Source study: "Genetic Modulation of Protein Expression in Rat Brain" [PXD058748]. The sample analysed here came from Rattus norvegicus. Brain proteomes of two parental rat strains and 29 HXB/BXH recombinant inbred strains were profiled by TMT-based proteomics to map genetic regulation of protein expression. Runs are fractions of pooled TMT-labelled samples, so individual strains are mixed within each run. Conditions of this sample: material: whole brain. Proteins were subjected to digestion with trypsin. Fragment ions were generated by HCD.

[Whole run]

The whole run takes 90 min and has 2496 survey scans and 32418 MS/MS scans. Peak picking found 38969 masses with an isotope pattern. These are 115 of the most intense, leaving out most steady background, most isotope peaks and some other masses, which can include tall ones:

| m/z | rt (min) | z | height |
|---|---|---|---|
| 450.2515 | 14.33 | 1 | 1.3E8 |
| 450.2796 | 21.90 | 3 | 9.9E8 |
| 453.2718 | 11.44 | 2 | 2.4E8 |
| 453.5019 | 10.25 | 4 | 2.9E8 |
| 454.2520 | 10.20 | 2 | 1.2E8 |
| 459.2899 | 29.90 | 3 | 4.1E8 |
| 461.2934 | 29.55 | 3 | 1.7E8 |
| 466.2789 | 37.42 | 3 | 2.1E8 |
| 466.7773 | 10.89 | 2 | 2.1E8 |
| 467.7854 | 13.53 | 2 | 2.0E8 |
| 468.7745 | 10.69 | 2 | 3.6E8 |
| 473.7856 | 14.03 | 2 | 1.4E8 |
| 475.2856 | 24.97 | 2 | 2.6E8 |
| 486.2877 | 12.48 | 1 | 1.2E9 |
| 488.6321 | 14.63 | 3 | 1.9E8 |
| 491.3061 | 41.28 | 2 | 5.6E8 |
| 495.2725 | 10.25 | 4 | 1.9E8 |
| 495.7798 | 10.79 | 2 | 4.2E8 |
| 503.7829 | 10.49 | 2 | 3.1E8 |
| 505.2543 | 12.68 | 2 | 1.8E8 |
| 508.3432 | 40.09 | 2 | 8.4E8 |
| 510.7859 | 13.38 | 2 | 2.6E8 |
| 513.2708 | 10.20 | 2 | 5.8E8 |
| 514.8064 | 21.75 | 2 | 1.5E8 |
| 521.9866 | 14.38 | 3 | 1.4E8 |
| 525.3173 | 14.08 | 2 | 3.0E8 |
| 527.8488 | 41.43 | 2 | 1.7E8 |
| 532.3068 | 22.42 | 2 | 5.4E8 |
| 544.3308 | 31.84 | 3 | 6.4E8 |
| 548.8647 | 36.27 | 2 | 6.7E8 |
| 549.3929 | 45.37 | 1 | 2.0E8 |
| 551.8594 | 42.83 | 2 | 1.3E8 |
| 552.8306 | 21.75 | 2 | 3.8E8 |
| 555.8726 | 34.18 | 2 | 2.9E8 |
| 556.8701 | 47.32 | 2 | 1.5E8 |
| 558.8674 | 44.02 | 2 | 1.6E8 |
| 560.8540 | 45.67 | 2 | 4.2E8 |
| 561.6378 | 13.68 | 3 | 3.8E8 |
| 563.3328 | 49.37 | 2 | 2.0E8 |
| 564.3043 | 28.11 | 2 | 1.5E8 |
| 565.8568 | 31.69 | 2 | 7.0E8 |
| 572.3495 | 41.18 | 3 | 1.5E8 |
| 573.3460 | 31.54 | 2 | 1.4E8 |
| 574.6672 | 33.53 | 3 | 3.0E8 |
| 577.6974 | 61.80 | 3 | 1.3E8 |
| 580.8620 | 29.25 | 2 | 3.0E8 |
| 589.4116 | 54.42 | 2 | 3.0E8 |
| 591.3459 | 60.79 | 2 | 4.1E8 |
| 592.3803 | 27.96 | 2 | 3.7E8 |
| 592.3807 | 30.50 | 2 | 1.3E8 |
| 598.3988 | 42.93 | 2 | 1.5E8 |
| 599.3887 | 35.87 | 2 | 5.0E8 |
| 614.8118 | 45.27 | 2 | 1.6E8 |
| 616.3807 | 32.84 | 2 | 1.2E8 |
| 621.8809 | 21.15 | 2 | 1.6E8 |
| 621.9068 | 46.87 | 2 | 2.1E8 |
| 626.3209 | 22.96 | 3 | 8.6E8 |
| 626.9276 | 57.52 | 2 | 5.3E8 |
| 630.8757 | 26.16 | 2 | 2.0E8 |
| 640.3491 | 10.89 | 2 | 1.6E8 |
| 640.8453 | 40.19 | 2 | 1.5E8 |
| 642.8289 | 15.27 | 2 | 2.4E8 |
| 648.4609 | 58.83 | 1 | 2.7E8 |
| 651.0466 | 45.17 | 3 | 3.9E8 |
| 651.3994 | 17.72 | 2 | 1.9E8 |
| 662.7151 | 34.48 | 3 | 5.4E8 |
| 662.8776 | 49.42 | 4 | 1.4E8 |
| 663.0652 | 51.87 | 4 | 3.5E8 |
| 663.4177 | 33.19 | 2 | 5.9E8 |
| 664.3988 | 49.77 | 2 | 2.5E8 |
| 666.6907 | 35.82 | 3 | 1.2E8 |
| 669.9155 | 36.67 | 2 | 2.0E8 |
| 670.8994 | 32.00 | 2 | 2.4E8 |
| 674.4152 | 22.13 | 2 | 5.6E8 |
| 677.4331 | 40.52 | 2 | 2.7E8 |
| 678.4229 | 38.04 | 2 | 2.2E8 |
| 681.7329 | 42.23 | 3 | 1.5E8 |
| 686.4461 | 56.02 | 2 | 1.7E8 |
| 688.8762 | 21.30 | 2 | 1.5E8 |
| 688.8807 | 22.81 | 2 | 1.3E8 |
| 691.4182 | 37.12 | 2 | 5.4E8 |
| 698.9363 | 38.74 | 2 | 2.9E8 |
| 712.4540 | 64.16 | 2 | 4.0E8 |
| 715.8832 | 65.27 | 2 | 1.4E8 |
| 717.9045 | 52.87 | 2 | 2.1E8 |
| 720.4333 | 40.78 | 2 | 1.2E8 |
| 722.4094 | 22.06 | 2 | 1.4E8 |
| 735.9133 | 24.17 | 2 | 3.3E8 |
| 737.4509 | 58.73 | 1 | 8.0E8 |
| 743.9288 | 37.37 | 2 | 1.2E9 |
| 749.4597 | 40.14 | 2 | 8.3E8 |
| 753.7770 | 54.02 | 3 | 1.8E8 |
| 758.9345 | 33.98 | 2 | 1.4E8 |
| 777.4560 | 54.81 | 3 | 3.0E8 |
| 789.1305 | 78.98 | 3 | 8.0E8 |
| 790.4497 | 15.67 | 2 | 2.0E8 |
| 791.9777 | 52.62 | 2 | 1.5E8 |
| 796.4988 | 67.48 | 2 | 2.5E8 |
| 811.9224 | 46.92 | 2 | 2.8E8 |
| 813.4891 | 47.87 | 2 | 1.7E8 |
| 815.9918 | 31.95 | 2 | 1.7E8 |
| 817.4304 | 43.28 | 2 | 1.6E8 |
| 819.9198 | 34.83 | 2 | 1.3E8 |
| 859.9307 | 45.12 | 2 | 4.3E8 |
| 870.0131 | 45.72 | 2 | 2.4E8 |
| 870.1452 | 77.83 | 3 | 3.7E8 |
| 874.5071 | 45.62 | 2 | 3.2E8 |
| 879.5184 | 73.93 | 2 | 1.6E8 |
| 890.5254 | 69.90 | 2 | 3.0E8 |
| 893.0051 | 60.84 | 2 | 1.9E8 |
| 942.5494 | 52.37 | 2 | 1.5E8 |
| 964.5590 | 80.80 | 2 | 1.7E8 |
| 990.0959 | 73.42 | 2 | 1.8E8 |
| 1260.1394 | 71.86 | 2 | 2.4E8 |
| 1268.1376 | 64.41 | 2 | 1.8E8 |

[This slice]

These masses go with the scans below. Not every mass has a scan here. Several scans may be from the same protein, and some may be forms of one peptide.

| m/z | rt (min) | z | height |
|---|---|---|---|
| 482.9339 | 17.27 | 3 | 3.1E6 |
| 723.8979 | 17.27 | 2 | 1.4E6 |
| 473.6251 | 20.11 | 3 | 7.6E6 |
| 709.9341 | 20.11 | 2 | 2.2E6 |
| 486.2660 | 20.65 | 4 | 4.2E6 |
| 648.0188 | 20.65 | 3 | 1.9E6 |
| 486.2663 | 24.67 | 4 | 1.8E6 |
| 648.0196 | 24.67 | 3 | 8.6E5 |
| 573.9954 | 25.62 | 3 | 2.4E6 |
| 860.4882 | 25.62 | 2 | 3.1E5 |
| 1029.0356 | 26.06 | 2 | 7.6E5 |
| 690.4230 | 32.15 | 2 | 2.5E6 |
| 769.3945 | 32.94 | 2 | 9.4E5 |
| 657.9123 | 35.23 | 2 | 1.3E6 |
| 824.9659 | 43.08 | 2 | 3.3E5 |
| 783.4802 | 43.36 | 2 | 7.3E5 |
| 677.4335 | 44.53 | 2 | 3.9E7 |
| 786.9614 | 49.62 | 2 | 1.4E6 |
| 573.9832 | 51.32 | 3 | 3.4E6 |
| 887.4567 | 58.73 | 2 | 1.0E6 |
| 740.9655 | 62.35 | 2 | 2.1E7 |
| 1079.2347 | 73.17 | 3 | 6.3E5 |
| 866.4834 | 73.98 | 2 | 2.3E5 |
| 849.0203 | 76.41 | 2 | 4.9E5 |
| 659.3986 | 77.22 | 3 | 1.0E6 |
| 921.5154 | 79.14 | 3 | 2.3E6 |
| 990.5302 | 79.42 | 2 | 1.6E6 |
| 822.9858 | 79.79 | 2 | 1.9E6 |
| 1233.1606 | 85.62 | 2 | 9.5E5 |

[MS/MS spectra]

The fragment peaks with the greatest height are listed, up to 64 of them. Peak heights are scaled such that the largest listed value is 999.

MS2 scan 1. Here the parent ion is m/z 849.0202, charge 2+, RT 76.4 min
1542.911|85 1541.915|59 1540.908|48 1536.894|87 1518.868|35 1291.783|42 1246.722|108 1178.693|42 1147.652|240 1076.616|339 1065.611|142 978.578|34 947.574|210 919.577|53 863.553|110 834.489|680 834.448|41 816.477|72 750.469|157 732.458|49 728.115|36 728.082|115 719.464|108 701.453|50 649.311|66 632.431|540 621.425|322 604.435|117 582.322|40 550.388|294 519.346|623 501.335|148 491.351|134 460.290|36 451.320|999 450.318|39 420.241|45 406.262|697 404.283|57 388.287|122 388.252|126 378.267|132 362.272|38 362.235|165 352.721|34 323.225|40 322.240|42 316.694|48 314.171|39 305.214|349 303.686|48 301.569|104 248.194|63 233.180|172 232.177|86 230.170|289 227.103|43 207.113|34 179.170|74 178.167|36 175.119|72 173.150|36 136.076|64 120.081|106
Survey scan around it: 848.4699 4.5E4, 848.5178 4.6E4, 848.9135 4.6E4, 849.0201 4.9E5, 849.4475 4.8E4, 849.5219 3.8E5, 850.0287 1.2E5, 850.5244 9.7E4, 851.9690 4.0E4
Possible sequences:
1. [+304.2071]-TLISDIEAVK[+304.2071], 0.99
Annotation: 451.320 [y1+ +K[+304.2071]] | 550.388 [y2+ +V] | 621.425 [y3+ +A] | 750.469 [y4+ +E] | 863.553 [y5+ +I] | 978.578 [y6+ +D] | 1065.611 [y7+ +S] | 1178.693 [y8+ +I] | 1291.783 [y9+ +L] | 406.262 [b1+ +[+304.2071]-T] | 519.346 [b2+ +L] | 632.431 [b3+ +I] | 719.464 [b4+ +S] | 834.489 [b5+ +D] | 947.574 [b6+ +I] | 1076.616 [b7+ +E] | 1147.652 [b8+ +A] | 1246.722 [b9+ +V] | 732.458 [y4-H2O+] | 501.335 [b2-H2O+] | 701.453 [b4-H2O+] | 816.477 [b5-H2O+] | 378.267 [a1+] | 491.351 [a2+] | 604.435 [a3+] | 919.577 [a6+] | 314.171 [IEA internal] | 305.214 [tag ion]

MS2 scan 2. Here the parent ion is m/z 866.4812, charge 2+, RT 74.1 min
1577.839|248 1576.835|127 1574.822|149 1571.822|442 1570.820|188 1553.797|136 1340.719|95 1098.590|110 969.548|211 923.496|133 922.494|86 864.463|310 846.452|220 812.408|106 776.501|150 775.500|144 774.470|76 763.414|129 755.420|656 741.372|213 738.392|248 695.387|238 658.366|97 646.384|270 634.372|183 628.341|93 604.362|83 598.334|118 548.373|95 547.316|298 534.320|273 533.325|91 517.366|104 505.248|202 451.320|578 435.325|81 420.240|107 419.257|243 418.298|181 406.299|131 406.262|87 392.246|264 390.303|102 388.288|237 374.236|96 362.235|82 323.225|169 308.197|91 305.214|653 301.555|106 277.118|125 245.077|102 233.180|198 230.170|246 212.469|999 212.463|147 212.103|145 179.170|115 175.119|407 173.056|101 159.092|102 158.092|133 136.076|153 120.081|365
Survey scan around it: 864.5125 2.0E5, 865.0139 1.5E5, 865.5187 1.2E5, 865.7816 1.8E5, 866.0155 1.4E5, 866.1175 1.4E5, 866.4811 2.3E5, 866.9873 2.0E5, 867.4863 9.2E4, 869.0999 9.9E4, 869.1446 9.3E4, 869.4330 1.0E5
Possible sequences:
1. [+304.2071]-SLEETIPPLSWR, 0.99
Annotation: 175.119 [y1+ +R] | 658.366 [y5+] | 755.420 [y6+ +P] | 969.548 [y8+ +TI] | 1098.590 [y9+ +E] | 1340.719 [y11+ +LE] | 392.246 [b1+ +[+304.2071]-S] | 634.372 [b3+ +LE] | 763.414 [b4+ +E] | 864.463 [b5+ +T] | 158.092 [y1-NH3+] | 738.392 [y6-NH3+] | 846.452 [b5-H2O+] | 308.197 [IPP internal] | 159.092 [imm W] | 305.214 [tag ion]

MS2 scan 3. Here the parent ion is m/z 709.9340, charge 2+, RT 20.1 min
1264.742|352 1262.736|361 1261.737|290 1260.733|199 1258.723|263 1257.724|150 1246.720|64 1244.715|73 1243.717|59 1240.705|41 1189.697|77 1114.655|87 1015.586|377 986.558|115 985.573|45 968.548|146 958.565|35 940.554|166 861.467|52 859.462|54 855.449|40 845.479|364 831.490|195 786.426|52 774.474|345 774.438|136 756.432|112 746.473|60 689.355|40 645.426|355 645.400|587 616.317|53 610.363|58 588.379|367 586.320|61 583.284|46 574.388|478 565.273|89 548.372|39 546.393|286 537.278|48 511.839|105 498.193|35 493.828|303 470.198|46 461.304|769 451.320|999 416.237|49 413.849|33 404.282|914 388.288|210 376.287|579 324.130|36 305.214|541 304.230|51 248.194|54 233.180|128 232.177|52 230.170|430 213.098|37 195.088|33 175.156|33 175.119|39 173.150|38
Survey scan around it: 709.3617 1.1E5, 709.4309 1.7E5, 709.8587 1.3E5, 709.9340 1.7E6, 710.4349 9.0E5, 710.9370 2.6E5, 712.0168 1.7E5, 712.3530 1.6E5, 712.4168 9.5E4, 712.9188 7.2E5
Possible sequences:
1. [+304.2071]-VGIAEGHK[+304.2071], 0.99
Annotation: 451.320 [y1+ +K[+304.2071]] | 588.379 [y2+ +H] | 645.400 [y3+ +G] | 774.438 [y4+ +E] | 845.479 [y5+ +A] | 958.565 [y6+ +I] | 1015.586 [y7+ +G] | 404.282 [b1+ +[+304.2071]-V] | 461.304 [b2+ +G] | 574.388 [b3+ +I] | 645.426 [b4+ +A] | 774.474 [b5+ +E] | 831.490 [b6+ +G] | 968.548 [b7+ +H] | 756.432 [y4-H2O+] | 940.554 [y6-H2O+] | 376.287 [a1+] | 546.393 [a3+] | 746.473 [a5+] | 195.088 [GH internal] | 324.130 [EGH internal] | 305.214 [tag ion]

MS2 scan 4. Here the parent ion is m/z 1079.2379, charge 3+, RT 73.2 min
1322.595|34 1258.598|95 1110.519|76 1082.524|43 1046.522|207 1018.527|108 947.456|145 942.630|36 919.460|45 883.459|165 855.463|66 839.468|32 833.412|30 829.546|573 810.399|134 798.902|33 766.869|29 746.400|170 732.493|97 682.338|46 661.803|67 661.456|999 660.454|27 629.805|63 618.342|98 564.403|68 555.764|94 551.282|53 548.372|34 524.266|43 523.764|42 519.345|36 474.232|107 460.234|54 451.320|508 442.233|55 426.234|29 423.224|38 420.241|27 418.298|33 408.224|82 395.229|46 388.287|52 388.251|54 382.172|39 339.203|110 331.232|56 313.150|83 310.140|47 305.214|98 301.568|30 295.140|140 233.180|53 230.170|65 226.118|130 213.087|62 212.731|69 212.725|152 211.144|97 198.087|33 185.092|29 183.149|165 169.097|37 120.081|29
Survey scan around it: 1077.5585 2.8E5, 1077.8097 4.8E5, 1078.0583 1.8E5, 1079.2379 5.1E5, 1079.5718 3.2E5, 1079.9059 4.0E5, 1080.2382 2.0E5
Possible sequences:
1. [+304.2071]-M[+15.9949]TEQHYPDPIQSFSPQSIPAPLK[+304.2071], 0.99
Annotation: 451.320 [y1+ +K[+304.2071]] | 564.403 [y2+ +L] | 661.456 [y3+ +P] | 331.232 [y3++] | 732.493 [y4+ +A] | 829.546 [y5+ +P] | 942.630 [y6+ +I] | 682.338 [b3+ +[+304.2071]-M[+15.9949]TE] | 810.399 [b4+ +Q] | 947.456 [b5+ +H] | 474.232 [b5++] | 1110.519 [b6+ +Y] | 555.764 [b6++] | 1322.595 [b8+ +PD] | 661.803 [b8++] | 766.869 [b10++ +PI] | 618.342 [b3-CH4SO+] | 746.400 [b4-CH4SO+] | 883.459 [b5-CH4SO+] | 1046.522 [b6-CH4SO+] | 1258.598 [b8-CH4SO+] | 919.460 [a5+] | 1082.524 [a6+] | 169.097 [PA internal] | 183.149 [PI-CO internal] | 185.092 [SP internal] | 211.144 [PI internal] | 213.087 [PD internal] | 226.118 [PQ internal] | 295.140 [SPQ-H2O internal] | 310.140 [PDP internal] | 313.150 [SPQ internal] | 339.203 [PIQ internal] | 423.224 [PDPI internal] | 426.234 [PIQS internal] | 551.282 [PDPIQ internal] | 120.081 [imm F] | 305.214 [tag ion]

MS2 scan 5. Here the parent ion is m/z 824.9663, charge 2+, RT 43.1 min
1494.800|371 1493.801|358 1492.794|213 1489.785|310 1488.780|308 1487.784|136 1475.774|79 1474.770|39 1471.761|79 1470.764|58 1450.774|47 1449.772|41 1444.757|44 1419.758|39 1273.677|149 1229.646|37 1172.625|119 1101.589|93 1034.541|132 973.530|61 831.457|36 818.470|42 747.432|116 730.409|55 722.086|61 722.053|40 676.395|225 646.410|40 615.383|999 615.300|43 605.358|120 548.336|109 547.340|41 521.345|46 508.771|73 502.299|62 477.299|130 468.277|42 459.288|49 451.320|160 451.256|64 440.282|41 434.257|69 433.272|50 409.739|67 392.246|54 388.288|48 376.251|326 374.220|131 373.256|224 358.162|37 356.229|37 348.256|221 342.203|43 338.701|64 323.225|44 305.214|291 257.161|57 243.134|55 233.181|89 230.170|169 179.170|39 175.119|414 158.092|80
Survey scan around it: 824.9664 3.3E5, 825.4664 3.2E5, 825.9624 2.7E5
Possible sequences:
1. [+304.2071]-ATAGAAATDLEVVR, 0.99
Annotation: 175.119 [y1+ +R] | 373.256 [y3+ +VV] | 502.299 [y4+ +E] | 615.383 [y5+ +L] | 730.409 [y6+ +D] | 831.457 [y7+ +T] | 973.530 [y9+ +AA] | 1101.589 [y11+ +GA] | 1172.625 [y12+ +A] | 1273.677 [y13+ +T] | 376.251 [b1+ +[+304.2071]-A] | 477.299 [b2+ +T] | 548.336 [b3+ +A] | 605.358 [b4+ +G] | 676.395 [b5+ +A] | 747.432 [b6+ +A] | 818.470 [b7+ +A] | 1034.541 [b9+ +TD] | 158.092 [y1-NH3+] | 257.161 [y2-NH3+] | 356.229 [y3-NH3+] | 459.288 [b2-H2O+] | 348.256 [a1+] | 243.134 [LE internal] | 342.203 [LEV internal] | 358.162 [DLE internal] | 305.214 [tag ion]

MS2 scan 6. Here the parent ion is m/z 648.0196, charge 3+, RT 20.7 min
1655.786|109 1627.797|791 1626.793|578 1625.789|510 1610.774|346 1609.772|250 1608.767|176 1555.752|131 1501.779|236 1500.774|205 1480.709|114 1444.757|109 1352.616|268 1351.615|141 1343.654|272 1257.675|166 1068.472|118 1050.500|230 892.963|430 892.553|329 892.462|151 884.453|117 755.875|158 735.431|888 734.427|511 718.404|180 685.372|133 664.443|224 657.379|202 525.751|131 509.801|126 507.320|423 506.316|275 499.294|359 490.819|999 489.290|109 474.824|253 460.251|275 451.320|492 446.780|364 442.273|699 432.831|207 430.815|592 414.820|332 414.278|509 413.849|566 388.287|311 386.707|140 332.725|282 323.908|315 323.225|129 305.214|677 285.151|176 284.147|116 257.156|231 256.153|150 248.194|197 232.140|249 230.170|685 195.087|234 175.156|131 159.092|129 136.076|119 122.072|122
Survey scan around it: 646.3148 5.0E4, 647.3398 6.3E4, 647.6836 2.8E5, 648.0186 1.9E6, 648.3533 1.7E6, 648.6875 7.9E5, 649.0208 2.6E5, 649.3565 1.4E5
Possible sequences:
1. [+304.2071]-HGWSYDVEGRK[+304.2071], 0.99
Annotation: 451.320 [y1+ +K[+304.2071]] | 664.443 [y3+ +GR] | 332.725 [y3++] | 892.553 [y5+ +VE] | 446.780 [y5++] | 1257.675 [y8+ +SYD] | 1500.774 [y10+ +GW] | 442.273 [b1+ +[+304.2071]-H] | 499.294 [b2+ +G] | 685.372 [b3+ +W] | 386.707 [b4++ +S] | 1050.500 [b6+ +YD] | 525.751 [b6++] | 414.278 [a1+] | 657.379 [a3+] | 136.076 [imm Y] | 159.092 [imm W] | 305.214 [tag ion] | 1501.779 [y10+ M+1]

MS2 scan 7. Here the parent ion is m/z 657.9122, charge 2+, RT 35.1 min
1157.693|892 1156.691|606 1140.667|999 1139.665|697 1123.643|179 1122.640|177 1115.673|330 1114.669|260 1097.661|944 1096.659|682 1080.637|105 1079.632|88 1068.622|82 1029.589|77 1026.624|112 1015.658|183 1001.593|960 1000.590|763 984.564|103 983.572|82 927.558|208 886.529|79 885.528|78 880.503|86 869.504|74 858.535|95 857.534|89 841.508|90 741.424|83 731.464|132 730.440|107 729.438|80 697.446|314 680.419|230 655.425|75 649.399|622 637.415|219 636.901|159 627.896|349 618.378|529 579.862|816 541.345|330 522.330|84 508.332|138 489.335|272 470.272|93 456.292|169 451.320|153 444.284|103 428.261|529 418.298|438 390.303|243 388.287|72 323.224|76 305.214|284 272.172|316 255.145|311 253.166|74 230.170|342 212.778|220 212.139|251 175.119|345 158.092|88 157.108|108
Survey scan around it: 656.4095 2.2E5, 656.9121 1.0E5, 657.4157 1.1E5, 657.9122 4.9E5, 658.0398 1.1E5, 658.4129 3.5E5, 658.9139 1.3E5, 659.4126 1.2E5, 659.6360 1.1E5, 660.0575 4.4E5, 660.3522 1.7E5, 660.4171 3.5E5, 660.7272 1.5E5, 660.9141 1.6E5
Possible sequences:
1. [+304.2071]-LAELRGVPR, 0.99
Annotation: 175.119 [y1+ +R] | 272.172 [y2+ +P] | 428.261 [y4+ +GV] | 697.446 [y6+ +LR] | 418.298 [b1+ +[+304.2071]-L] | 489.335 [b2+ +A] | 618.378 [b3+ +E] | 731.464 [b4+ +L] | 444.284 [b5++ +R] | 522.330 [b7++ +GV] | 157.108 [y1-H2O+] | 158.092 [y1-NH3+] | 255.145 [y2-NH3+] | 680.419 [y6-NH3+] | 880.503 [y8-NH3+] | 927.558 [b6-NH3+] | 1026.624 [b7-NH3+] | 390.303 [a1+] | 649.399 [precursor-NH3++] | 470.272 [AELR internal] | 305.214 [tag ion]

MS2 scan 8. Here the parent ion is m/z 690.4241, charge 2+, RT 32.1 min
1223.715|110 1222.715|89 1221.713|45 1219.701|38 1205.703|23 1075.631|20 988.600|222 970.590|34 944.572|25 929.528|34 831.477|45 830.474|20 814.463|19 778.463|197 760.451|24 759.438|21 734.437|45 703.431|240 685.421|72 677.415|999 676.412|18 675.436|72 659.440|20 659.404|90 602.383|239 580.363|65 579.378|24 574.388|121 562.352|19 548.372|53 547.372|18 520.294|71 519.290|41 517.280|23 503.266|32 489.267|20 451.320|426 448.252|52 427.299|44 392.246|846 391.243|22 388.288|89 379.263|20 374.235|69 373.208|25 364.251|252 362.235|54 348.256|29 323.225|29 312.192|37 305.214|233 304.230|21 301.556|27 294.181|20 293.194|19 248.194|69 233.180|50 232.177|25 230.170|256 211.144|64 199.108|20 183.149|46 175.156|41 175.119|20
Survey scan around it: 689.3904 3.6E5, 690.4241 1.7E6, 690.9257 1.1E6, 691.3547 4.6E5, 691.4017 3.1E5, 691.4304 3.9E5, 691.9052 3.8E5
Possible sequences:
1. [+304.2071]-SPLTPEK[+304.2071], 0.95
Annotation: 451.320 [y1+ +K[+304.2071]] | 580.363 [y2+ +E] | 677.415 [y3+ +P] | 778.463 [y4+ +T] | 988.600 [y6+ +PL] | 392.246 [b1+ +[+304.2071]-S] | 602.383 [b3+ +PL] | 703.431 [b4+ +T] | 929.528 [b6+ +PE] | 562.352 [y2-H2O+] | 659.404 [y3-H2O+] | 760.451 [y4-H2O+] | 970.590 [y6-H2O+] | 685.421 [b4-H2O+] | 364.251 [a1+] | 574.388 [a3+] | 675.436 [a4+] | 183.149 [PL-CO internal] | 199.108 [TP internal] | 211.144 [PL internal] | 294.181 [PLT-H2O internal] | 312.192 [PLT internal] | 305.214 [tag ion]

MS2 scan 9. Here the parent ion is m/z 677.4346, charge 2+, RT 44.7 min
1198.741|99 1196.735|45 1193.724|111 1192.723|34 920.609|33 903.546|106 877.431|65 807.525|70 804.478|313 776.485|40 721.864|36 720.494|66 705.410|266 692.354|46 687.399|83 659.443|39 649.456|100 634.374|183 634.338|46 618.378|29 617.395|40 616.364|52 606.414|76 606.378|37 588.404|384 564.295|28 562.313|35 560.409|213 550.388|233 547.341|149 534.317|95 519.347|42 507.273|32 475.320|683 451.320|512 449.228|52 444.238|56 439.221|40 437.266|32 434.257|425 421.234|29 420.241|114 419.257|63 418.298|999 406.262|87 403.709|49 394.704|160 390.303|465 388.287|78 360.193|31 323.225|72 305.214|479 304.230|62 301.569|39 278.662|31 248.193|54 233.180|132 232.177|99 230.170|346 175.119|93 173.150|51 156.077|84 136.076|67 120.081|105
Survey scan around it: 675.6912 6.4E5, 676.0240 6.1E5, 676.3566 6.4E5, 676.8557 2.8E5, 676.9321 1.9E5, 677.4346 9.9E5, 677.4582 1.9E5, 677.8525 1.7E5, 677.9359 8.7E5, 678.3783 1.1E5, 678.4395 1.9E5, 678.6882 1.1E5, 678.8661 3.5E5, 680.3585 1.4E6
Possible sequences:
1. [+304.2071]-ELSAVVK[+304.2071], 0.99
Annotation: 451.320 [y1+ +K[+304.2071]] | 550.388 [y2+ +V] | 649.456 [y3+ +V] | 720.494 [y4+ +A] | 807.525 [y5+ +S] | 920.609 [y6+ +L] | 434.257 [b1+ +[+304.2071]-E] | 547.341 [b2+ +L] | 634.374 [b3+ +S] | 705.410 [b4+ +A] | 804.478 [b5+ +V] | 903.546 [b6+ +V] | 616.364 [b3-H2O+] | 687.399 [b4-H2O+] | 406.262 [a1+] | 519.347 [a2+] | 606.378 [a3+] | 776.485 [a5+] | 305.214 [tag ion]

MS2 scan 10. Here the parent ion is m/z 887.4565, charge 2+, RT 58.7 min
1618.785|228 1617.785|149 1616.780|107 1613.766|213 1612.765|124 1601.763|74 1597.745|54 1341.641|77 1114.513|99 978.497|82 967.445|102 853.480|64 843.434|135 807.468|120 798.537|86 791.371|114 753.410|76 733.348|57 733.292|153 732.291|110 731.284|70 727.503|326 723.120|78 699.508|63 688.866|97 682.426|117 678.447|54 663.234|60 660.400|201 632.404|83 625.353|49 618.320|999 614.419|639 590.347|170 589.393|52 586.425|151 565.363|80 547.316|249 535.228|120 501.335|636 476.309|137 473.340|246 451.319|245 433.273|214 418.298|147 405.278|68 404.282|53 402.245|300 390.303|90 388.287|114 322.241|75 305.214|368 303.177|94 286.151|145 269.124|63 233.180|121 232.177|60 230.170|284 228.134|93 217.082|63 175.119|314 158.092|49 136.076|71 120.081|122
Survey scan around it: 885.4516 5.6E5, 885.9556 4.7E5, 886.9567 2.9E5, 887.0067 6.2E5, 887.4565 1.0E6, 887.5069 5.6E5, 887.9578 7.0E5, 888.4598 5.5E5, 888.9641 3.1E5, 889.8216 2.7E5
Possible sequences:
1. [+304.2071]-QNLFSFDSEVQR, 0.99
Annotation: 175.119 [y1+ +R] | 303.177 [y2+ +Q] | 402.245 [y3+ +V] | 618.320 [y5+ +SE] | 733.348 [y6+ +D] | 967.445 [y8+ +SF] | 1114.513 [y9+ +F] | 1341.641 [y11+ +NL] | 433.273 [b1+ +[+304.2071]-Q] | 547.316 [b2+ +N] | 660.400 [b3+ +L] | 807.468 [b4+ +F] | 158.092 [y1-NH3+] | 286.151 [y2-NH3+] | 405.278 [a1+] | 632.404 [a3+] | 120.081 [imm F] | 305.214 [tag ion]

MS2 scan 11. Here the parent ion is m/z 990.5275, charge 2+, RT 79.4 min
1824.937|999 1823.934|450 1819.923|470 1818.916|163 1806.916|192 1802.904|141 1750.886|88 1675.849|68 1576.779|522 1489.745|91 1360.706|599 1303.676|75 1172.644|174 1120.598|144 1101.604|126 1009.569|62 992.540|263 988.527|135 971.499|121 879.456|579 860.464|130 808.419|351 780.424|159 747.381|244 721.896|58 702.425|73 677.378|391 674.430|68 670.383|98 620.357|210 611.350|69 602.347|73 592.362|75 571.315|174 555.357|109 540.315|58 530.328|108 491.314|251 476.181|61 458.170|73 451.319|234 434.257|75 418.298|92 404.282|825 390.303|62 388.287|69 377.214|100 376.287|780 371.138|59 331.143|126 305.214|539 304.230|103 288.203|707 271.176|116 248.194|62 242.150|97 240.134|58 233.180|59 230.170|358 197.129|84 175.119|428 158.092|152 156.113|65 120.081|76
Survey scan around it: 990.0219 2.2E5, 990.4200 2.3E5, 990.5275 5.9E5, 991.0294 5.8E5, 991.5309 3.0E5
Possible sequences:
1. [+304.2071]-VSEGMALQLGC[+57.0215]LELR, 0.99
Annotation: 175.119 [y1+ +R] | 288.203 [y2+ +L] | 530.328 [y4+ +LE] | 747.381 [y6+ +GC[+57.0215]] | 860.464 [y7+ +L] | 988.527 [y8+ +Q] | 1101.604 [y9+ +L] | 1172.644 [y10+ +A] | 1303.676 [y11+ +M] | 1360.706 [y12+ +G] | 1489.745 [y13+ +E] | 1576.779 [y14+ +S] | 404.282 [b1+ +[+304.2071]-V] | 491.314 [b2+ +S] | 620.357 [b3+ +E] | 677.378 [b4+ +G] | 808.419 [b5+ +M] | 879.456 [b6+ +A] | 992.540 [b7+ +L] | 1120.598 [b8+ +Q] | 158.092 [y1-NH3+] | 271.176 [y2-NH3+] | 971.499 [y8-NH3+] | 602.347 [b3-H2O+] | 376.287 [a1+] | 592.362 [a3+] | 780.424 [a5+] | 242.150 [LQ internal] | 331.143 [LGC[+57.0215] internal] | 305.214 [tag ion]

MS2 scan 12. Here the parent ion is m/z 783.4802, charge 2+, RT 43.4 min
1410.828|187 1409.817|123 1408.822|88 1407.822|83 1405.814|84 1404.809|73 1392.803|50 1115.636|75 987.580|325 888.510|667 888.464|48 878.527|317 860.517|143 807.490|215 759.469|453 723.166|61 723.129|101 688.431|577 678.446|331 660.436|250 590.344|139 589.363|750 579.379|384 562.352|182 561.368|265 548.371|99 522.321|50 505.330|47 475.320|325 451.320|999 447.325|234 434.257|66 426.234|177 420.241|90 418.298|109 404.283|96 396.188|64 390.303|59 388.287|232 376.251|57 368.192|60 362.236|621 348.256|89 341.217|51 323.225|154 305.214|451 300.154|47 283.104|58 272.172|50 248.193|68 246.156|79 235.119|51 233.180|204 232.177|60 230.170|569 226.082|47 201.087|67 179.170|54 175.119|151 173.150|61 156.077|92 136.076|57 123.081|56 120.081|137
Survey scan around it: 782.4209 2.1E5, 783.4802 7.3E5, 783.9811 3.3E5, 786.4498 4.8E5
Possible sequences:
1. [+304.2071]-GLNVAEVQK[+304.2071], 0.99
Annotation: 451.320 [y1+ +K[+304.2071]] | 579.379 [y2+ +Q] | 678.446 [y3+ +V] | 807.490 [y4+ +E] | 878.527 [y5+ +A] | 362.236 [b1+ +[+304.2071]-G] | 475.320 [b2+ +L] | 589.363 [b3+ +N] | 688.431 [b4+ +V] | 759.469 [b5+ +A] | 888.510 [b6+ +E] | 987.580 [b7+ +V] | 1115.636 [b8+ +Q] | 562.352 [y2-NH3+] | 660.436 [y3-H2O+] | 860.517 [y5-H2O+] | 447.325 [a2+] | 561.368 [a3+] | 201.087 [AE internal] | 300.154 [VAE internal] | 305.214 [tag ion]

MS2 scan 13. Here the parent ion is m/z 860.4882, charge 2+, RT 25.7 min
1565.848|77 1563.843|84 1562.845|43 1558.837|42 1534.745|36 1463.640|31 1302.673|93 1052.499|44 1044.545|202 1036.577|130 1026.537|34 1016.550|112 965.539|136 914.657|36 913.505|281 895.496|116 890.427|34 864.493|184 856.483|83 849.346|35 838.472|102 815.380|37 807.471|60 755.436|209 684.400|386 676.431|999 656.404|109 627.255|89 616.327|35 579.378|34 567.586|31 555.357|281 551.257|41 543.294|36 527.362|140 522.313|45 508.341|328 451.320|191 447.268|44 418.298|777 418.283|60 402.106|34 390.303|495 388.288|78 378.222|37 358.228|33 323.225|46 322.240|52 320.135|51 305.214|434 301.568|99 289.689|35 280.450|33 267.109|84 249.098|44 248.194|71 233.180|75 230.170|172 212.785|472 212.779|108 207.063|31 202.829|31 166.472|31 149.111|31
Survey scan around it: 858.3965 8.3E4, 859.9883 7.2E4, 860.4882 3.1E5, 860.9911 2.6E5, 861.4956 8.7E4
Possible sequences:
1. [+304.2071]-IHEATGMPAGK[+304.2071], 0.99
Annotation: 451.320 [y1+ +K[+304.2071]] | 508.341 [y2+ +G] | 579.378 [y3+ +A] | 676.431 [y4+ +P] | 807.471 [y5+ +M] | 864.493 [y6+ +G] | 965.539 [y7+ +T] | 1036.577 [y8+ +A] | 1302.673 [y10+ +HE] | 418.298 [b1+ +[+304.2071]-I] | 555.357 [b2+ +H] | 684.400 [b3+ +E] | 755.436 [b4+ +A] | 856.483 [b5+ +T] | 913.505 [b6+ +G] | 1044.545 [b7+ +M] | 838.472 [b5-H2O+] | 895.496 [b6-H2O+] | 1026.537 [b7-H2O+] | 390.303 [a1+] | 527.362 [a2+] | 656.404 [a3+] | 1016.550 [a7+] | 249.098 [HE-H2O internal] | 267.109 [HE internal] | 305.214 [tag ion]

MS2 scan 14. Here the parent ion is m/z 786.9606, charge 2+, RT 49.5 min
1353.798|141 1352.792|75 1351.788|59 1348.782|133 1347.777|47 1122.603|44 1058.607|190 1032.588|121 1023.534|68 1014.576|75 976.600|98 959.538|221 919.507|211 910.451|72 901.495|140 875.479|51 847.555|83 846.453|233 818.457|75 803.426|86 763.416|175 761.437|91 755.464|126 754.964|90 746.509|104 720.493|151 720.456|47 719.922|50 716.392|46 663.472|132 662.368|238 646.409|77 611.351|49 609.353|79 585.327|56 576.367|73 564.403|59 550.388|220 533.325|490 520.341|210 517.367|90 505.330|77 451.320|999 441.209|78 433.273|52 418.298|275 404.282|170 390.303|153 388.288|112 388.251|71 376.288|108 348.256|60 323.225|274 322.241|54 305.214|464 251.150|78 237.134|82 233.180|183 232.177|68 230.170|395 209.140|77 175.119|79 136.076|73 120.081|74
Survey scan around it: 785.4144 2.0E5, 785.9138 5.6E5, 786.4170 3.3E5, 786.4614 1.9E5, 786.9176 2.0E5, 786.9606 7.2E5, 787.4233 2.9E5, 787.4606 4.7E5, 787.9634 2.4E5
Possible sequences:
1. [+304.2071]-LDETM[+15.9949]LVK[+304.2071], 0.99
Annotation: 451.320 [y1+ +K[+304.2071]] | 550.388 [y2+ +V] | 663.472 [y3+ +L] | 418.298 [b1+ +[+304.2071]-L] | 533.325 [b2+ +D] | 662.368 [b3+ +E] | 763.416 [b4+ +T] | 910.451 [b5+ +M[+15.9949]] | 1023.534 [b6+ +L] | 1122.603 [b7+ +V] | 746.509 [y4-CH4SO+] | 847.555 [y5-CH4SO+] | 976.600 [y6-CH4SO+] | 846.453 [b5-CH4SO+] | 959.538 [b6-CH4SO+] | 1058.607 [b7-CH4SO+] | 390.303 [a1+] | 505.330 [a2+] | 754.964 [precursor-CH4SO++] | 305.214 [tag ion] | 755.464 [precursor-CH4SO++ M+1]

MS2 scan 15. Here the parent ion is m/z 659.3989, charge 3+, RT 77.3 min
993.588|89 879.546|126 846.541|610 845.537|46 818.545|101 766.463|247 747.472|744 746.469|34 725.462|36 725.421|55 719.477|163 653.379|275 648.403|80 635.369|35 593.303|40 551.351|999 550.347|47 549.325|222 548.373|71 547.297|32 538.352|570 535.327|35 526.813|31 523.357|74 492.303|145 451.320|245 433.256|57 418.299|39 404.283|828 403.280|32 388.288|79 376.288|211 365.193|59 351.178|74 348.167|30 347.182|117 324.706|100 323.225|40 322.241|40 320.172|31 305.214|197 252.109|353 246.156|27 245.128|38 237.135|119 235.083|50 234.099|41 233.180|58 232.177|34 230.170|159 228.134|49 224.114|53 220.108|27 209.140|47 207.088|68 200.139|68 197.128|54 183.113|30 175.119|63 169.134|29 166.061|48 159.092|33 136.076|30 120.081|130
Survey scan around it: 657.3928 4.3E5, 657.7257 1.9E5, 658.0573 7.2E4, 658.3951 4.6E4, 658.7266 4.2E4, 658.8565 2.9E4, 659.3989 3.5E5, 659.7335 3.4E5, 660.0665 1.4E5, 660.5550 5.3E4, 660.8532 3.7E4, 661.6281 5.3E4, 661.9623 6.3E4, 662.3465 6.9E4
Possible sequences:
1. [+304.2071]-VFPVVHNLLDSK[+304.2071], 0.99
Annotation: 451.320 [y1+ +K[+304.2071]] | 538.352 [y2+ +S] | 653.379 [y3+ +D] | 766.463 [y4+ +L] | 879.546 [y5+ +L] | 993.588 [y6+ +N] | 404.283 [b1+ +[+304.2071]-V] | 551.351 [b2+ +F] | 648.403 [b3+ +P] | 747.472 [b4+ +V] | 846.541 [b5+ +V] | 492.303 [b6++ +H] | 549.325 [b7++ +N] | 635.369 [y3-H2O+] | 376.288 [a1+] | 523.357 [a2+] | 719.477 [a4+] | 818.545 [a5+] | 169.134 [PV-CO internal] | 197.128 [PV internal] | 200.139 [NL-CO internal] | 209.140 [VH-CO internal] | 224.114 [HN-CO internal] | 228.134 [NL internal] | 237.135 [VH internal] | 245.128 [FP internal] | 252.109 [HN internal] | 351.178 [VHN internal] | 365.193 [HNL internal] | 433.256 [PVVH internal] | 547.297 [PVVHN internal] | 120.081 [imm F] | 305.214 [tag ion]

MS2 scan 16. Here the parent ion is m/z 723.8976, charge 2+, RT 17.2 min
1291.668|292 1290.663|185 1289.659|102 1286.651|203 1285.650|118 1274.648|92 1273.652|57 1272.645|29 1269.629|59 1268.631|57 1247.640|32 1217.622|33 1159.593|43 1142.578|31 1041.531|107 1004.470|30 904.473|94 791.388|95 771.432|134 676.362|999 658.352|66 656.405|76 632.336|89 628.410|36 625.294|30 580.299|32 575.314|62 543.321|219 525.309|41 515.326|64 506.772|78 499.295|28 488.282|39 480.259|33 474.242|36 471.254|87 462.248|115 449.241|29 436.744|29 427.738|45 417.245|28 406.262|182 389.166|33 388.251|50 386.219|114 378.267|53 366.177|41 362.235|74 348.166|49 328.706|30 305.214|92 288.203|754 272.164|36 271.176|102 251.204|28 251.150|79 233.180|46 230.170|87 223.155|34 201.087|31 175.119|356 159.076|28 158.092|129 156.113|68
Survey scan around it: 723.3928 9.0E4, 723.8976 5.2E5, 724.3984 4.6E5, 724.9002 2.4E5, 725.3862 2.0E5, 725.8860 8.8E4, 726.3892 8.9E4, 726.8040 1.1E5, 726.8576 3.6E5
Possible sequences:
1. [+304.2071]-THLDTSAELR, 0.99
Annotation: 175.119 [y1+ +R] | 288.203 [y2+ +L] | 417.245 [y3+ +E] | 488.282 [y4+ +A] | 575.314 [y5+ +S] | 676.362 [y6+ +T] | 791.388 [y7+ +D] | 904.473 [y8+ +L] | 1041.531 [y9+ +H] | 406.262 [b1+ +[+304.2071]-T] | 543.321 [b2+ +H] | 656.405 [b3+ +L] | 771.432 [b4+ +D] | 436.744 [b5++ +T] | 480.259 [b6++ +S] | 1159.593 [b8+ +AE] | 580.299 [b8++] | 158.092 [y1-NH3+] | 271.176 [y2-NH3+] | 471.254 [y4-NH3+] | 658.352 [y6-H2O+] | 525.309 [b2-H2O+] | 427.738 [b5-H2O++] | 506.772 [b7-H2O++] | 378.267 [a1+] | 515.326 [a2+] | 628.410 [a3+] | 159.076 [SA internal] | 201.087 [AE internal] | 223.155 [HL-CO internal] | 251.150 [HL internal] | 366.177 [HLD internal] | 389.166 [TSAE internal] | 305.214 [tag ion]

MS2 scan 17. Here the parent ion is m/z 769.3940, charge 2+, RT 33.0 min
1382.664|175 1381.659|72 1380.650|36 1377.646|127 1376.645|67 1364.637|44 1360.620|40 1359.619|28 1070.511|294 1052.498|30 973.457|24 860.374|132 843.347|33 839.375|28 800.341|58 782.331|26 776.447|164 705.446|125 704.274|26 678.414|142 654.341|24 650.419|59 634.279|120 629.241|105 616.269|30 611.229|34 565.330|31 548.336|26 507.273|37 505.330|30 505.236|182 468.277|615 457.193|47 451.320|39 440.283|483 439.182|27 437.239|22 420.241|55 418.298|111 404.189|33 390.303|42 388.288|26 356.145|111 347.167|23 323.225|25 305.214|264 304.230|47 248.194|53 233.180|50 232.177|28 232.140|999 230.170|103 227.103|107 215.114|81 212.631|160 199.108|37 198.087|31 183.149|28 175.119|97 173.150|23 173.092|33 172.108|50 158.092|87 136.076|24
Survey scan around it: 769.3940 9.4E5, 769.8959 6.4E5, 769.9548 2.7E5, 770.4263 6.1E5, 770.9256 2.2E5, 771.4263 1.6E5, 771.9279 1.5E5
Possible sequences:
1. [+304.2071]-YPLPEETGDGR, 0.99
Annotation: 175.119 [y1+ +R] | 232.140 [y2+ +G] | 347.167 [y3+ +D] | 404.189 [y4+ +G] | 505.236 [y5+ +T] | 634.279 [y6+ +E] | 860.374 [y8+ +PE] | 973.457 [y9+ +L] | 1070.511 [y10+ +P] | 468.277 [b1+ +[+304.2071]-Y] | 565.330 [b2+ +P] | 678.414 [b3+ +L] | 158.092 [y1-NH3+] | 215.114 [y2-NH3+] | 616.269 [y6-H2O+] | 843.347 [y8-NH3+] | 1052.498 [y10-H2O+] | 440.283 [a1+] | 650.419 [a3+] | 199.108 [PE-CO internal] | 227.103 [PE internal] | 356.145 [PEE internal] | 437.239 [PLPE internal] | 457.193 [PEET internal] | 629.241 [PEETGD internal] | 136.076 [imm Y] | 305.214 [tag ion]

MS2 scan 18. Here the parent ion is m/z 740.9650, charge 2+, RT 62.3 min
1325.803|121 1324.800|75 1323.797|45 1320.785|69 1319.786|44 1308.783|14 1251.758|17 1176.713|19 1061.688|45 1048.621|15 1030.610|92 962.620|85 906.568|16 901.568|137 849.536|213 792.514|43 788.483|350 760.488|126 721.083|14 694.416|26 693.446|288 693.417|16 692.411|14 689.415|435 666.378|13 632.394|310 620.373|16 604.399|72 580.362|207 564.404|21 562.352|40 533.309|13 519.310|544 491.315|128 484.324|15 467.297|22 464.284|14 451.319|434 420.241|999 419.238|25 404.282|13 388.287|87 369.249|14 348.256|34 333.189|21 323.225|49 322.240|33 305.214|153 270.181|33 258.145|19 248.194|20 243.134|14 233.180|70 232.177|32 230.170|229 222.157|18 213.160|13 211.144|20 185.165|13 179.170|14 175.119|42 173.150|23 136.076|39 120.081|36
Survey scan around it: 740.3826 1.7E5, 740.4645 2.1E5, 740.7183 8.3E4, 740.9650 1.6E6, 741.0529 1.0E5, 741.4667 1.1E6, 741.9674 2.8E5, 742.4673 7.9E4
Possible sequences:
1. [+304.2071]-DVIGVLEK[+304.2071], 0.99
Annotation: 451.319 [y1+ +K[+304.2071]] | 580.362 [y2+ +E] | 693.446 [y3+ +L] | 792.514 [y4+ +V] | 849.536 [y5+ +G] | 962.620 [y6+ +I] | 1061.688 [y7+ +V] | 420.241 [b1+ +[+304.2071]-D] | 519.310 [b2+ +V] | 632.394 [b3+ +I] | 689.415 [b4+ +G] | 788.483 [b5+ +V] | 901.568 [b6+ +L] | 1030.610 [b7+ +E] | 562.352 [y2-H2O+] | 491.315 [a2+] | 604.399 [a3+] | 760.488 [a5+] | 185.165 [VI-CO internal] | 213.160 [VI internal] | 243.134 [LE internal] | 270.181 [VIG internal] | 369.249 [VIGV internal] | 305.214 [tag ion]

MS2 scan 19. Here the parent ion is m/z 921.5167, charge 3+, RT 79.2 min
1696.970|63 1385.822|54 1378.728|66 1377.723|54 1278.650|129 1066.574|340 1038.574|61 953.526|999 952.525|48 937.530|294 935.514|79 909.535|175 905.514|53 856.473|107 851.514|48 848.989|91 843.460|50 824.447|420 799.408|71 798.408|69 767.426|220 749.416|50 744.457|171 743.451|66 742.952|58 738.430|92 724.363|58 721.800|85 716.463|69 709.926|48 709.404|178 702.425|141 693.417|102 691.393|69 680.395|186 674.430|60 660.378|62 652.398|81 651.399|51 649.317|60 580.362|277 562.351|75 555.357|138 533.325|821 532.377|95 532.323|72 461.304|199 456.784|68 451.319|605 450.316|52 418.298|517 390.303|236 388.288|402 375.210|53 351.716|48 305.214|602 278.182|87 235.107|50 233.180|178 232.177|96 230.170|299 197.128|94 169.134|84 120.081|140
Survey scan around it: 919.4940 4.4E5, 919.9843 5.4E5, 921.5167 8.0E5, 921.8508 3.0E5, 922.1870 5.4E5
Possible sequences:
1. [+304.2071]-LDFSGIEPDVK[+304.2071]PFEEK[+304.2071], 0.99
Annotation: 451.319 [y1+ +K[+304.2071]] | 580.362 [y2+ +E] | 709.404 [y3+ +E] | 856.473 [y4+ +F] | 953.526 [y5+ +P] | 1385.822 [y6+ +K[+304.2071]] | 693.417 [y6++] | 742.952 [y7++ +V] | 1696.970 [y9+ +PD] | 848.989 [y9++] | 418.298 [b1+ +[+304.2071]-L] | 533.325 [b2+ +D] | 680.395 [b3+ +F] | 767.426 [b4+ +S] | 824.447 [b5+ +G] | 937.530 [b6+ +I] | 1066.574 [b7+ +E] | 1278.650 [b9+ +PD] | 1377.723 [b10+ +V] | 905.514 [b11++ +K[+304.2071]] | 562.351 [y2-H2O+] | 691.393 [y3-H2O+] | 935.514 [y5-H2O+] | 749.416 [b4-H2O+] | 390.303 [a1+] | 652.398 [a3+] | 909.535 [a6+] | 1038.574 [a7+] | 235.107 [FS internal] | 532.377 [VK[+304.2071] internal] | 744.457 [PDVK[+304.2071] internal] | 120.081 [imm F] | 305.214 [tag ion] | 743.451 [y7++ M+1] | 1378.728 [b10+ M+1]

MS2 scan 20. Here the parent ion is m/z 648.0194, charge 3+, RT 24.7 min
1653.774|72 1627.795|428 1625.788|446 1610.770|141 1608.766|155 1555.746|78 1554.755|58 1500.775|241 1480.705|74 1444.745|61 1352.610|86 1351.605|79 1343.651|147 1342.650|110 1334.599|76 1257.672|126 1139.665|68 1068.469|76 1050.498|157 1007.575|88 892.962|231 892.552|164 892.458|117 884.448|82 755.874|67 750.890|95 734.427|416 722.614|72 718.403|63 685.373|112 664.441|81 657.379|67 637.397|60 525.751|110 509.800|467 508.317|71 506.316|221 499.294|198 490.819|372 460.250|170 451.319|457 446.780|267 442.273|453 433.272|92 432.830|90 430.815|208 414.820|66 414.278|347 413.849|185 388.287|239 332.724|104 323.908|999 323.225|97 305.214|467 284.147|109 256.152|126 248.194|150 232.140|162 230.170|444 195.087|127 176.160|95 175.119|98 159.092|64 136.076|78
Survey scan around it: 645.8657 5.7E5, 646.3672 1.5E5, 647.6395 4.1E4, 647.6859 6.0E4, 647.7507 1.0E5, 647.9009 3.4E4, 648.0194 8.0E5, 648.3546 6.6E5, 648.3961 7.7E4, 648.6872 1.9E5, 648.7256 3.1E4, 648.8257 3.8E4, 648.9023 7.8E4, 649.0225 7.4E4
The same precursor as scan 6, but 4 min later. The peaks in common include scan 6's b6++, y1+, y3+, y3++, y5+, y5++, y8+ and y10+.
Possible sequences:
1. [+304.2071]-HGWSYDVEGRK[+304.2071], 0.99
Annotation: 451.319 [y1+ +K[+304.2071]] | 664.441 [y3+ +GR] | 332.724 [y3++] | 892.552 [y5+ +VE] | 446.780 [y5++] | 1007.575 [y6+ +D] | 1257.672 [y8+ +SY] | 1500.775 [y10+ +GW] | 750.890 [y10++] | 442.273 [b1+ +[+304.2071]-H] | 499.294 [b2+ +G] | 685.373 [b3+ +W] | 1050.498 [b6+ +SYD] | 525.751 [b6++] | 414.278 [a1+] | 657.379 [a3+] | 136.076 [imm Y] | 159.092 [imm W] | 305.214 [tag ion]

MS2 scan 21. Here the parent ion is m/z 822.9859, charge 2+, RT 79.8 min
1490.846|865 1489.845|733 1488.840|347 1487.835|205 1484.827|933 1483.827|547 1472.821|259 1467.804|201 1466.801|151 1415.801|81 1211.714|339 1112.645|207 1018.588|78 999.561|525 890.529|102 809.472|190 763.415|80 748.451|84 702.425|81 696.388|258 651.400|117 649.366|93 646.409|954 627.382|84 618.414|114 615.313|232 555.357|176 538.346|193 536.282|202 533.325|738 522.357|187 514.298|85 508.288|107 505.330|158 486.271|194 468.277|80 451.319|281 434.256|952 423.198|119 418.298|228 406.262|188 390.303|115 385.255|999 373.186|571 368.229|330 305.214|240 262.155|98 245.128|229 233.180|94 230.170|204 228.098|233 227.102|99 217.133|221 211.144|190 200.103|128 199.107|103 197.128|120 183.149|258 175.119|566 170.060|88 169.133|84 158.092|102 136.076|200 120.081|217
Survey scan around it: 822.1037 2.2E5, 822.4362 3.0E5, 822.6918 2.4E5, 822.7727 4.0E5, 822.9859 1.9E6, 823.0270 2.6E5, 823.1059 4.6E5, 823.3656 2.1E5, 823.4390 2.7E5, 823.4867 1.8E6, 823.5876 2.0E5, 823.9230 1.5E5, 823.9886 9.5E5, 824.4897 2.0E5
Possible sequences:
1. [+304.2071]-EVLPFQLEPIR, 0.99
Annotation: 175.119 [y1+ +R] | 385.255 [y3+ +PI] | 514.298 [y4+ +E] | 627.382 [y5+ +L] | 999.561 [y8+ +PFQ] | 1112.645 [y9+ +L] | 1211.714 [y10+ +V] | 434.256 [b1+ +[+304.2071]-E] | 533.325 [b2+ +V] | 646.409 [b3+ +L] | 890.529 [b5+ +PF] | 1018.588 [b6+ +Q] | 158.092 [y1-NH3+] | 368.229 [y3-NH3+] | 406.262 [a1+] | 505.330 [a2+] | 618.414 [a3+] | 373.186 [PFQ internal] | 486.271 [LPFQ internal] | 615.313 [PFQLE internal] | 120.081 [imm F] | 305.214 [tag ion]

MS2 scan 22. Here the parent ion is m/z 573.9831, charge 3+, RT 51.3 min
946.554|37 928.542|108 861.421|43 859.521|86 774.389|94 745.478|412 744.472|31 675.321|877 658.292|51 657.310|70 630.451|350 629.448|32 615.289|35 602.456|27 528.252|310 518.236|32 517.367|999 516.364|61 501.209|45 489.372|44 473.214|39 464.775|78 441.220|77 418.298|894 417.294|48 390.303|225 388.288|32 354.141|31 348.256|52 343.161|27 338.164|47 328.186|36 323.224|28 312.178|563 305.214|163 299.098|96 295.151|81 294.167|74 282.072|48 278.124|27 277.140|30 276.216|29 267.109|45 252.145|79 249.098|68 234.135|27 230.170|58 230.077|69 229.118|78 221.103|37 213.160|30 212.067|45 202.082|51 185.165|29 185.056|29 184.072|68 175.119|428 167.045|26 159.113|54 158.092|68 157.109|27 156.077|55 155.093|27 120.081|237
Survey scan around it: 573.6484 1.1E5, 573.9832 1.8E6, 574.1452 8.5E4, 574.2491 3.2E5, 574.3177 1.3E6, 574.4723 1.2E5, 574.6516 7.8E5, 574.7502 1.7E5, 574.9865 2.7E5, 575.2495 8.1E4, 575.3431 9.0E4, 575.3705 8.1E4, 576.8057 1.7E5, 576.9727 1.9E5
Possible sequences:
1. [+304.2071]-IVLDNSVFSEHR, 0.99
Annotation: 175.119 [y1+ +R] | 312.178 [y2+ +H] | 441.220 [y3+ +E] | 528.252 [y4+ +S] | 675.321 [y5+ +F] | 338.164 [y5++] | 774.389 [y6+ +V] | 861.421 [y7+ +S] | 418.298 [b1+ +[+304.2071]-I] | 517.367 [b2+ +V] | 630.451 [b3+ +L] | 745.478 [b4+ +D] | 859.521 [b5+ +N] | 946.554 [b6+ +S] | 157.109 [y1-H2O+] | 158.092 [y1-NH3+] | 294.167 [y2-H2O+] | 295.151 [y2-NH3+] | 657.310 [y5-H2O+] | 658.292 [y5-NH3+] | 928.542 [b6-H2O+] | 390.303 [a1+] | 489.372 [a2+] | 602.456 [a3+] | 184.072 [NS-H2O internal] | 185.165 [VL-CO internal] | 202.082 [NS internal] | 213.160 [VL internal] | 229.118 [LD internal] | 230.077 [DN internal] | 249.098 [EH-H2O internal] | 267.109 [EH internal] | 328.186 [VLD internal] | 343.161 [LDN internal] | 354.141 [SEH internal] | 501.209 [FSEH internal] | 120.081 [imm F] | 305.214 [tag ion]

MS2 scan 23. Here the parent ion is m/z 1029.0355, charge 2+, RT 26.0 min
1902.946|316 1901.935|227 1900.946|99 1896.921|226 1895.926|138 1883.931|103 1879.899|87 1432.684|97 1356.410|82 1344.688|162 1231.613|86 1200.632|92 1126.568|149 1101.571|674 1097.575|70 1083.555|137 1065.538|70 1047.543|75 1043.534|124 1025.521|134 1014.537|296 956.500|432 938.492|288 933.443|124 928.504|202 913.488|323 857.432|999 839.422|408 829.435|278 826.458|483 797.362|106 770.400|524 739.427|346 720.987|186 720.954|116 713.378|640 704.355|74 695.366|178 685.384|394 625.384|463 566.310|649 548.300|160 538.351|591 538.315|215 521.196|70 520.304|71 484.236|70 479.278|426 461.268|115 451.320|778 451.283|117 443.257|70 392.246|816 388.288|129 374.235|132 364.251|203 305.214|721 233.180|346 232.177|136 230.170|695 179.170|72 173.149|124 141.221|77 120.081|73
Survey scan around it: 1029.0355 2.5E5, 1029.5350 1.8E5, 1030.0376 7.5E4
Possible sequences:
1. [+304.2071]-SSSFGSVSTSSNSSK[+304.2071], 0.99
Annotation: 451.320 [y1+ +K[+304.2071]] | 538.351 [y2+ +S] | 625.384 [y3+ +S] | 739.427 [y4+ +N] | 826.458 [y5+ +S] | 913.488 [y6+ +S] | 1014.537 [y7+ +T] | 1101.571 [y8+ +S] | 1200.632 [y9+ +V] | 1344.688 [y11+ +GS] | 392.246 [b1+ +[+304.2071]-S] | 479.278 [b2+ +S] | 566.310 [b3+ +S] | 713.378 [b4+ +F] | 770.400 [b5+ +G] | 857.432 [b6+ +S] | 956.500 [b7+ +V] | 1043.534 [b8+ +S] | 1231.613 [b10+ +TS] | 1432.684 [b12+ +SN] | 1083.555 [y8-H2O+] | 461.268 [b2-H2O+] | 548.300 [b3-H2O+] | 695.366 [b4-H2O+] | 839.422 [b6-H2O+] | 938.492 [b7-H2O+] | 1025.521 [b8-H2O+] | 1126.568 [b9-H2O+] | 364.251 [a1+] | 451.283 [a2+] | 538.315 [a3+] | 685.384 [a4+] | 829.435 [a6+] | 928.504 [a7+] | 120.081 [imm F] | 305.214 [tag ion]

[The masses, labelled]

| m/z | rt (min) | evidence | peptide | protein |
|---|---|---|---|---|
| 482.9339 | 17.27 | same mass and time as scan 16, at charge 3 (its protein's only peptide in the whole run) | [+304.2071]-THLDTSAELR | Ppfia2 (rests on one peptide) |
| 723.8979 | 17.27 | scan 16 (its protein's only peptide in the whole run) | [+304.2071]-THLDTSAELR | Ppfia2 (rests on one peptide) |
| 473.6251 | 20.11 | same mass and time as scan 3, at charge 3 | [+304.2071]-VGIAEGHK[+304.2071] | Pfkp |
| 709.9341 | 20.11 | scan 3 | [+304.2071]-VGIAEGHK[+304.2071] | Pfkp |
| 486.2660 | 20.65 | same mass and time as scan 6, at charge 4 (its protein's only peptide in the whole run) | [+304.2071]-HGWSYDVEGRK[+304.2071] | Ndufs4 (rests on one peptide) |
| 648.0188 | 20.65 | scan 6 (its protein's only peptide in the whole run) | [+304.2071]-HGWSYDVEGRK[+304.2071] | Ndufs4 (rests on one peptide) |
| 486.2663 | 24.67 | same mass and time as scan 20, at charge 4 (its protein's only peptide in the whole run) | [+304.2071]-HGWSYDVEGRK[+304.2071] | Ndufs4 (rests on one peptide) |
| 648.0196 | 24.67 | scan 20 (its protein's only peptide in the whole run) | [+304.2071]-HGWSYDVEGRK[+304.2071] | Ndufs4 (rests on one peptide) |
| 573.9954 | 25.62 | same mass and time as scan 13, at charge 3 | [+304.2071]-IHEATGMPAGK[+304.2071] | Sf3a1 |
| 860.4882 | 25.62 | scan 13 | [+304.2071]-IHEATGMPAGK[+304.2071] | Sf3a1 |
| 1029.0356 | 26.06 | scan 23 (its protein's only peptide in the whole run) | [+304.2071]-SSSFGSVSTSSNSSK[+304.2071] | Snx16 (rests on one peptide) |
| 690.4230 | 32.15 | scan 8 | [+304.2071]-SPLTPEK[+304.2071] | Ptk2b (or a close relative) |
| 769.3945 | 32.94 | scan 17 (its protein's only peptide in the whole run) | [+304.2071]-YPLPEETGDGR | Nyap1 (rests on one peptide) |
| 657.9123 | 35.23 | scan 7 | [+304.2071]-LAELRGVPR | Dpysl2 |
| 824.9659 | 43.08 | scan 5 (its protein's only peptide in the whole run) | [+304.2071]-ATAGAAATDLEVVR | Pigs (rests on one peptide) |
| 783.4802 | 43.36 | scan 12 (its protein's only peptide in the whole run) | [+304.2071]-GLNVAEVQK[+304.2071] | Slit1 (rests on one peptide) |
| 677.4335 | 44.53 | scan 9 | [+304.2071]-ELSAVVK[+304.2071] | Sugt1 |
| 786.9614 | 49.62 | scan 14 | [+304.2071]-LDETM[+15.9949]LVK[+304.2071] | Nf1 |
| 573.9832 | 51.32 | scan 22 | [+304.2071]-IVLDNSVFSEHR | Cltc |
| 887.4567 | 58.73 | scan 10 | [+304.2071]-QNLFSFDSEVQR | Dock11 |
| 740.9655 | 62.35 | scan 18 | [+304.2071]-DVIGVLEK[+304.2071] | Ptk2b |
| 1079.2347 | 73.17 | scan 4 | [+304.2071]-M[+15.9949]TEQHYPDPIQSFSPQSIPAPLK[+304.2071] | Pfas |
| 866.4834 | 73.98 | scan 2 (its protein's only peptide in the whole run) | [+304.2071]-SLEETIPPLSWR | Fat2 (rests on one peptide) |
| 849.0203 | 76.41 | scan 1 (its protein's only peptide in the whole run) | [+304.2071]-TLISDIEAVK[+304.2071] | Tspan14 (rests on one peptide) |
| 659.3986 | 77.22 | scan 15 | [+304.2071]-VFPVVHNLLDSK[+304.2071] | a variant or close relative of Nf1 |
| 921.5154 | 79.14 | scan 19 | [+304.2071]-LDFSGIEPDVK[+304.2071]PFEEK[+304.2071] | Dock11 |
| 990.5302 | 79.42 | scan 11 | [+304.2071]-VSEGMALQLGC[+57.0215]LELR | Ptk2b |
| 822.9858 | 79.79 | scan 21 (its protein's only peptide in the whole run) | [+304.2071]-EVLPFQLEPIR | Rbsn (rests on one peptide) |
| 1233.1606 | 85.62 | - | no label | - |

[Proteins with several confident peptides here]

- Scans 8, 11 and 18: 3 peptides of Protein-tyrosine kinase 2-beta (Ptk2b, P70600). These scans cover residues 170-184, 633-640 and 839-845 of its 1009 residues. 1 of the peptides could also come from a close relative.
- Scans 10 and 19: 2 peptides of Dedicator of cytokinesis 11 (Dock11, A0A0G2JV16). These scans cover residues 335-362 of its 2086 residues.
- Scans 14 and 15: 2 peptides of Neurofibromin (Nf1, P97526) or of its close relatives.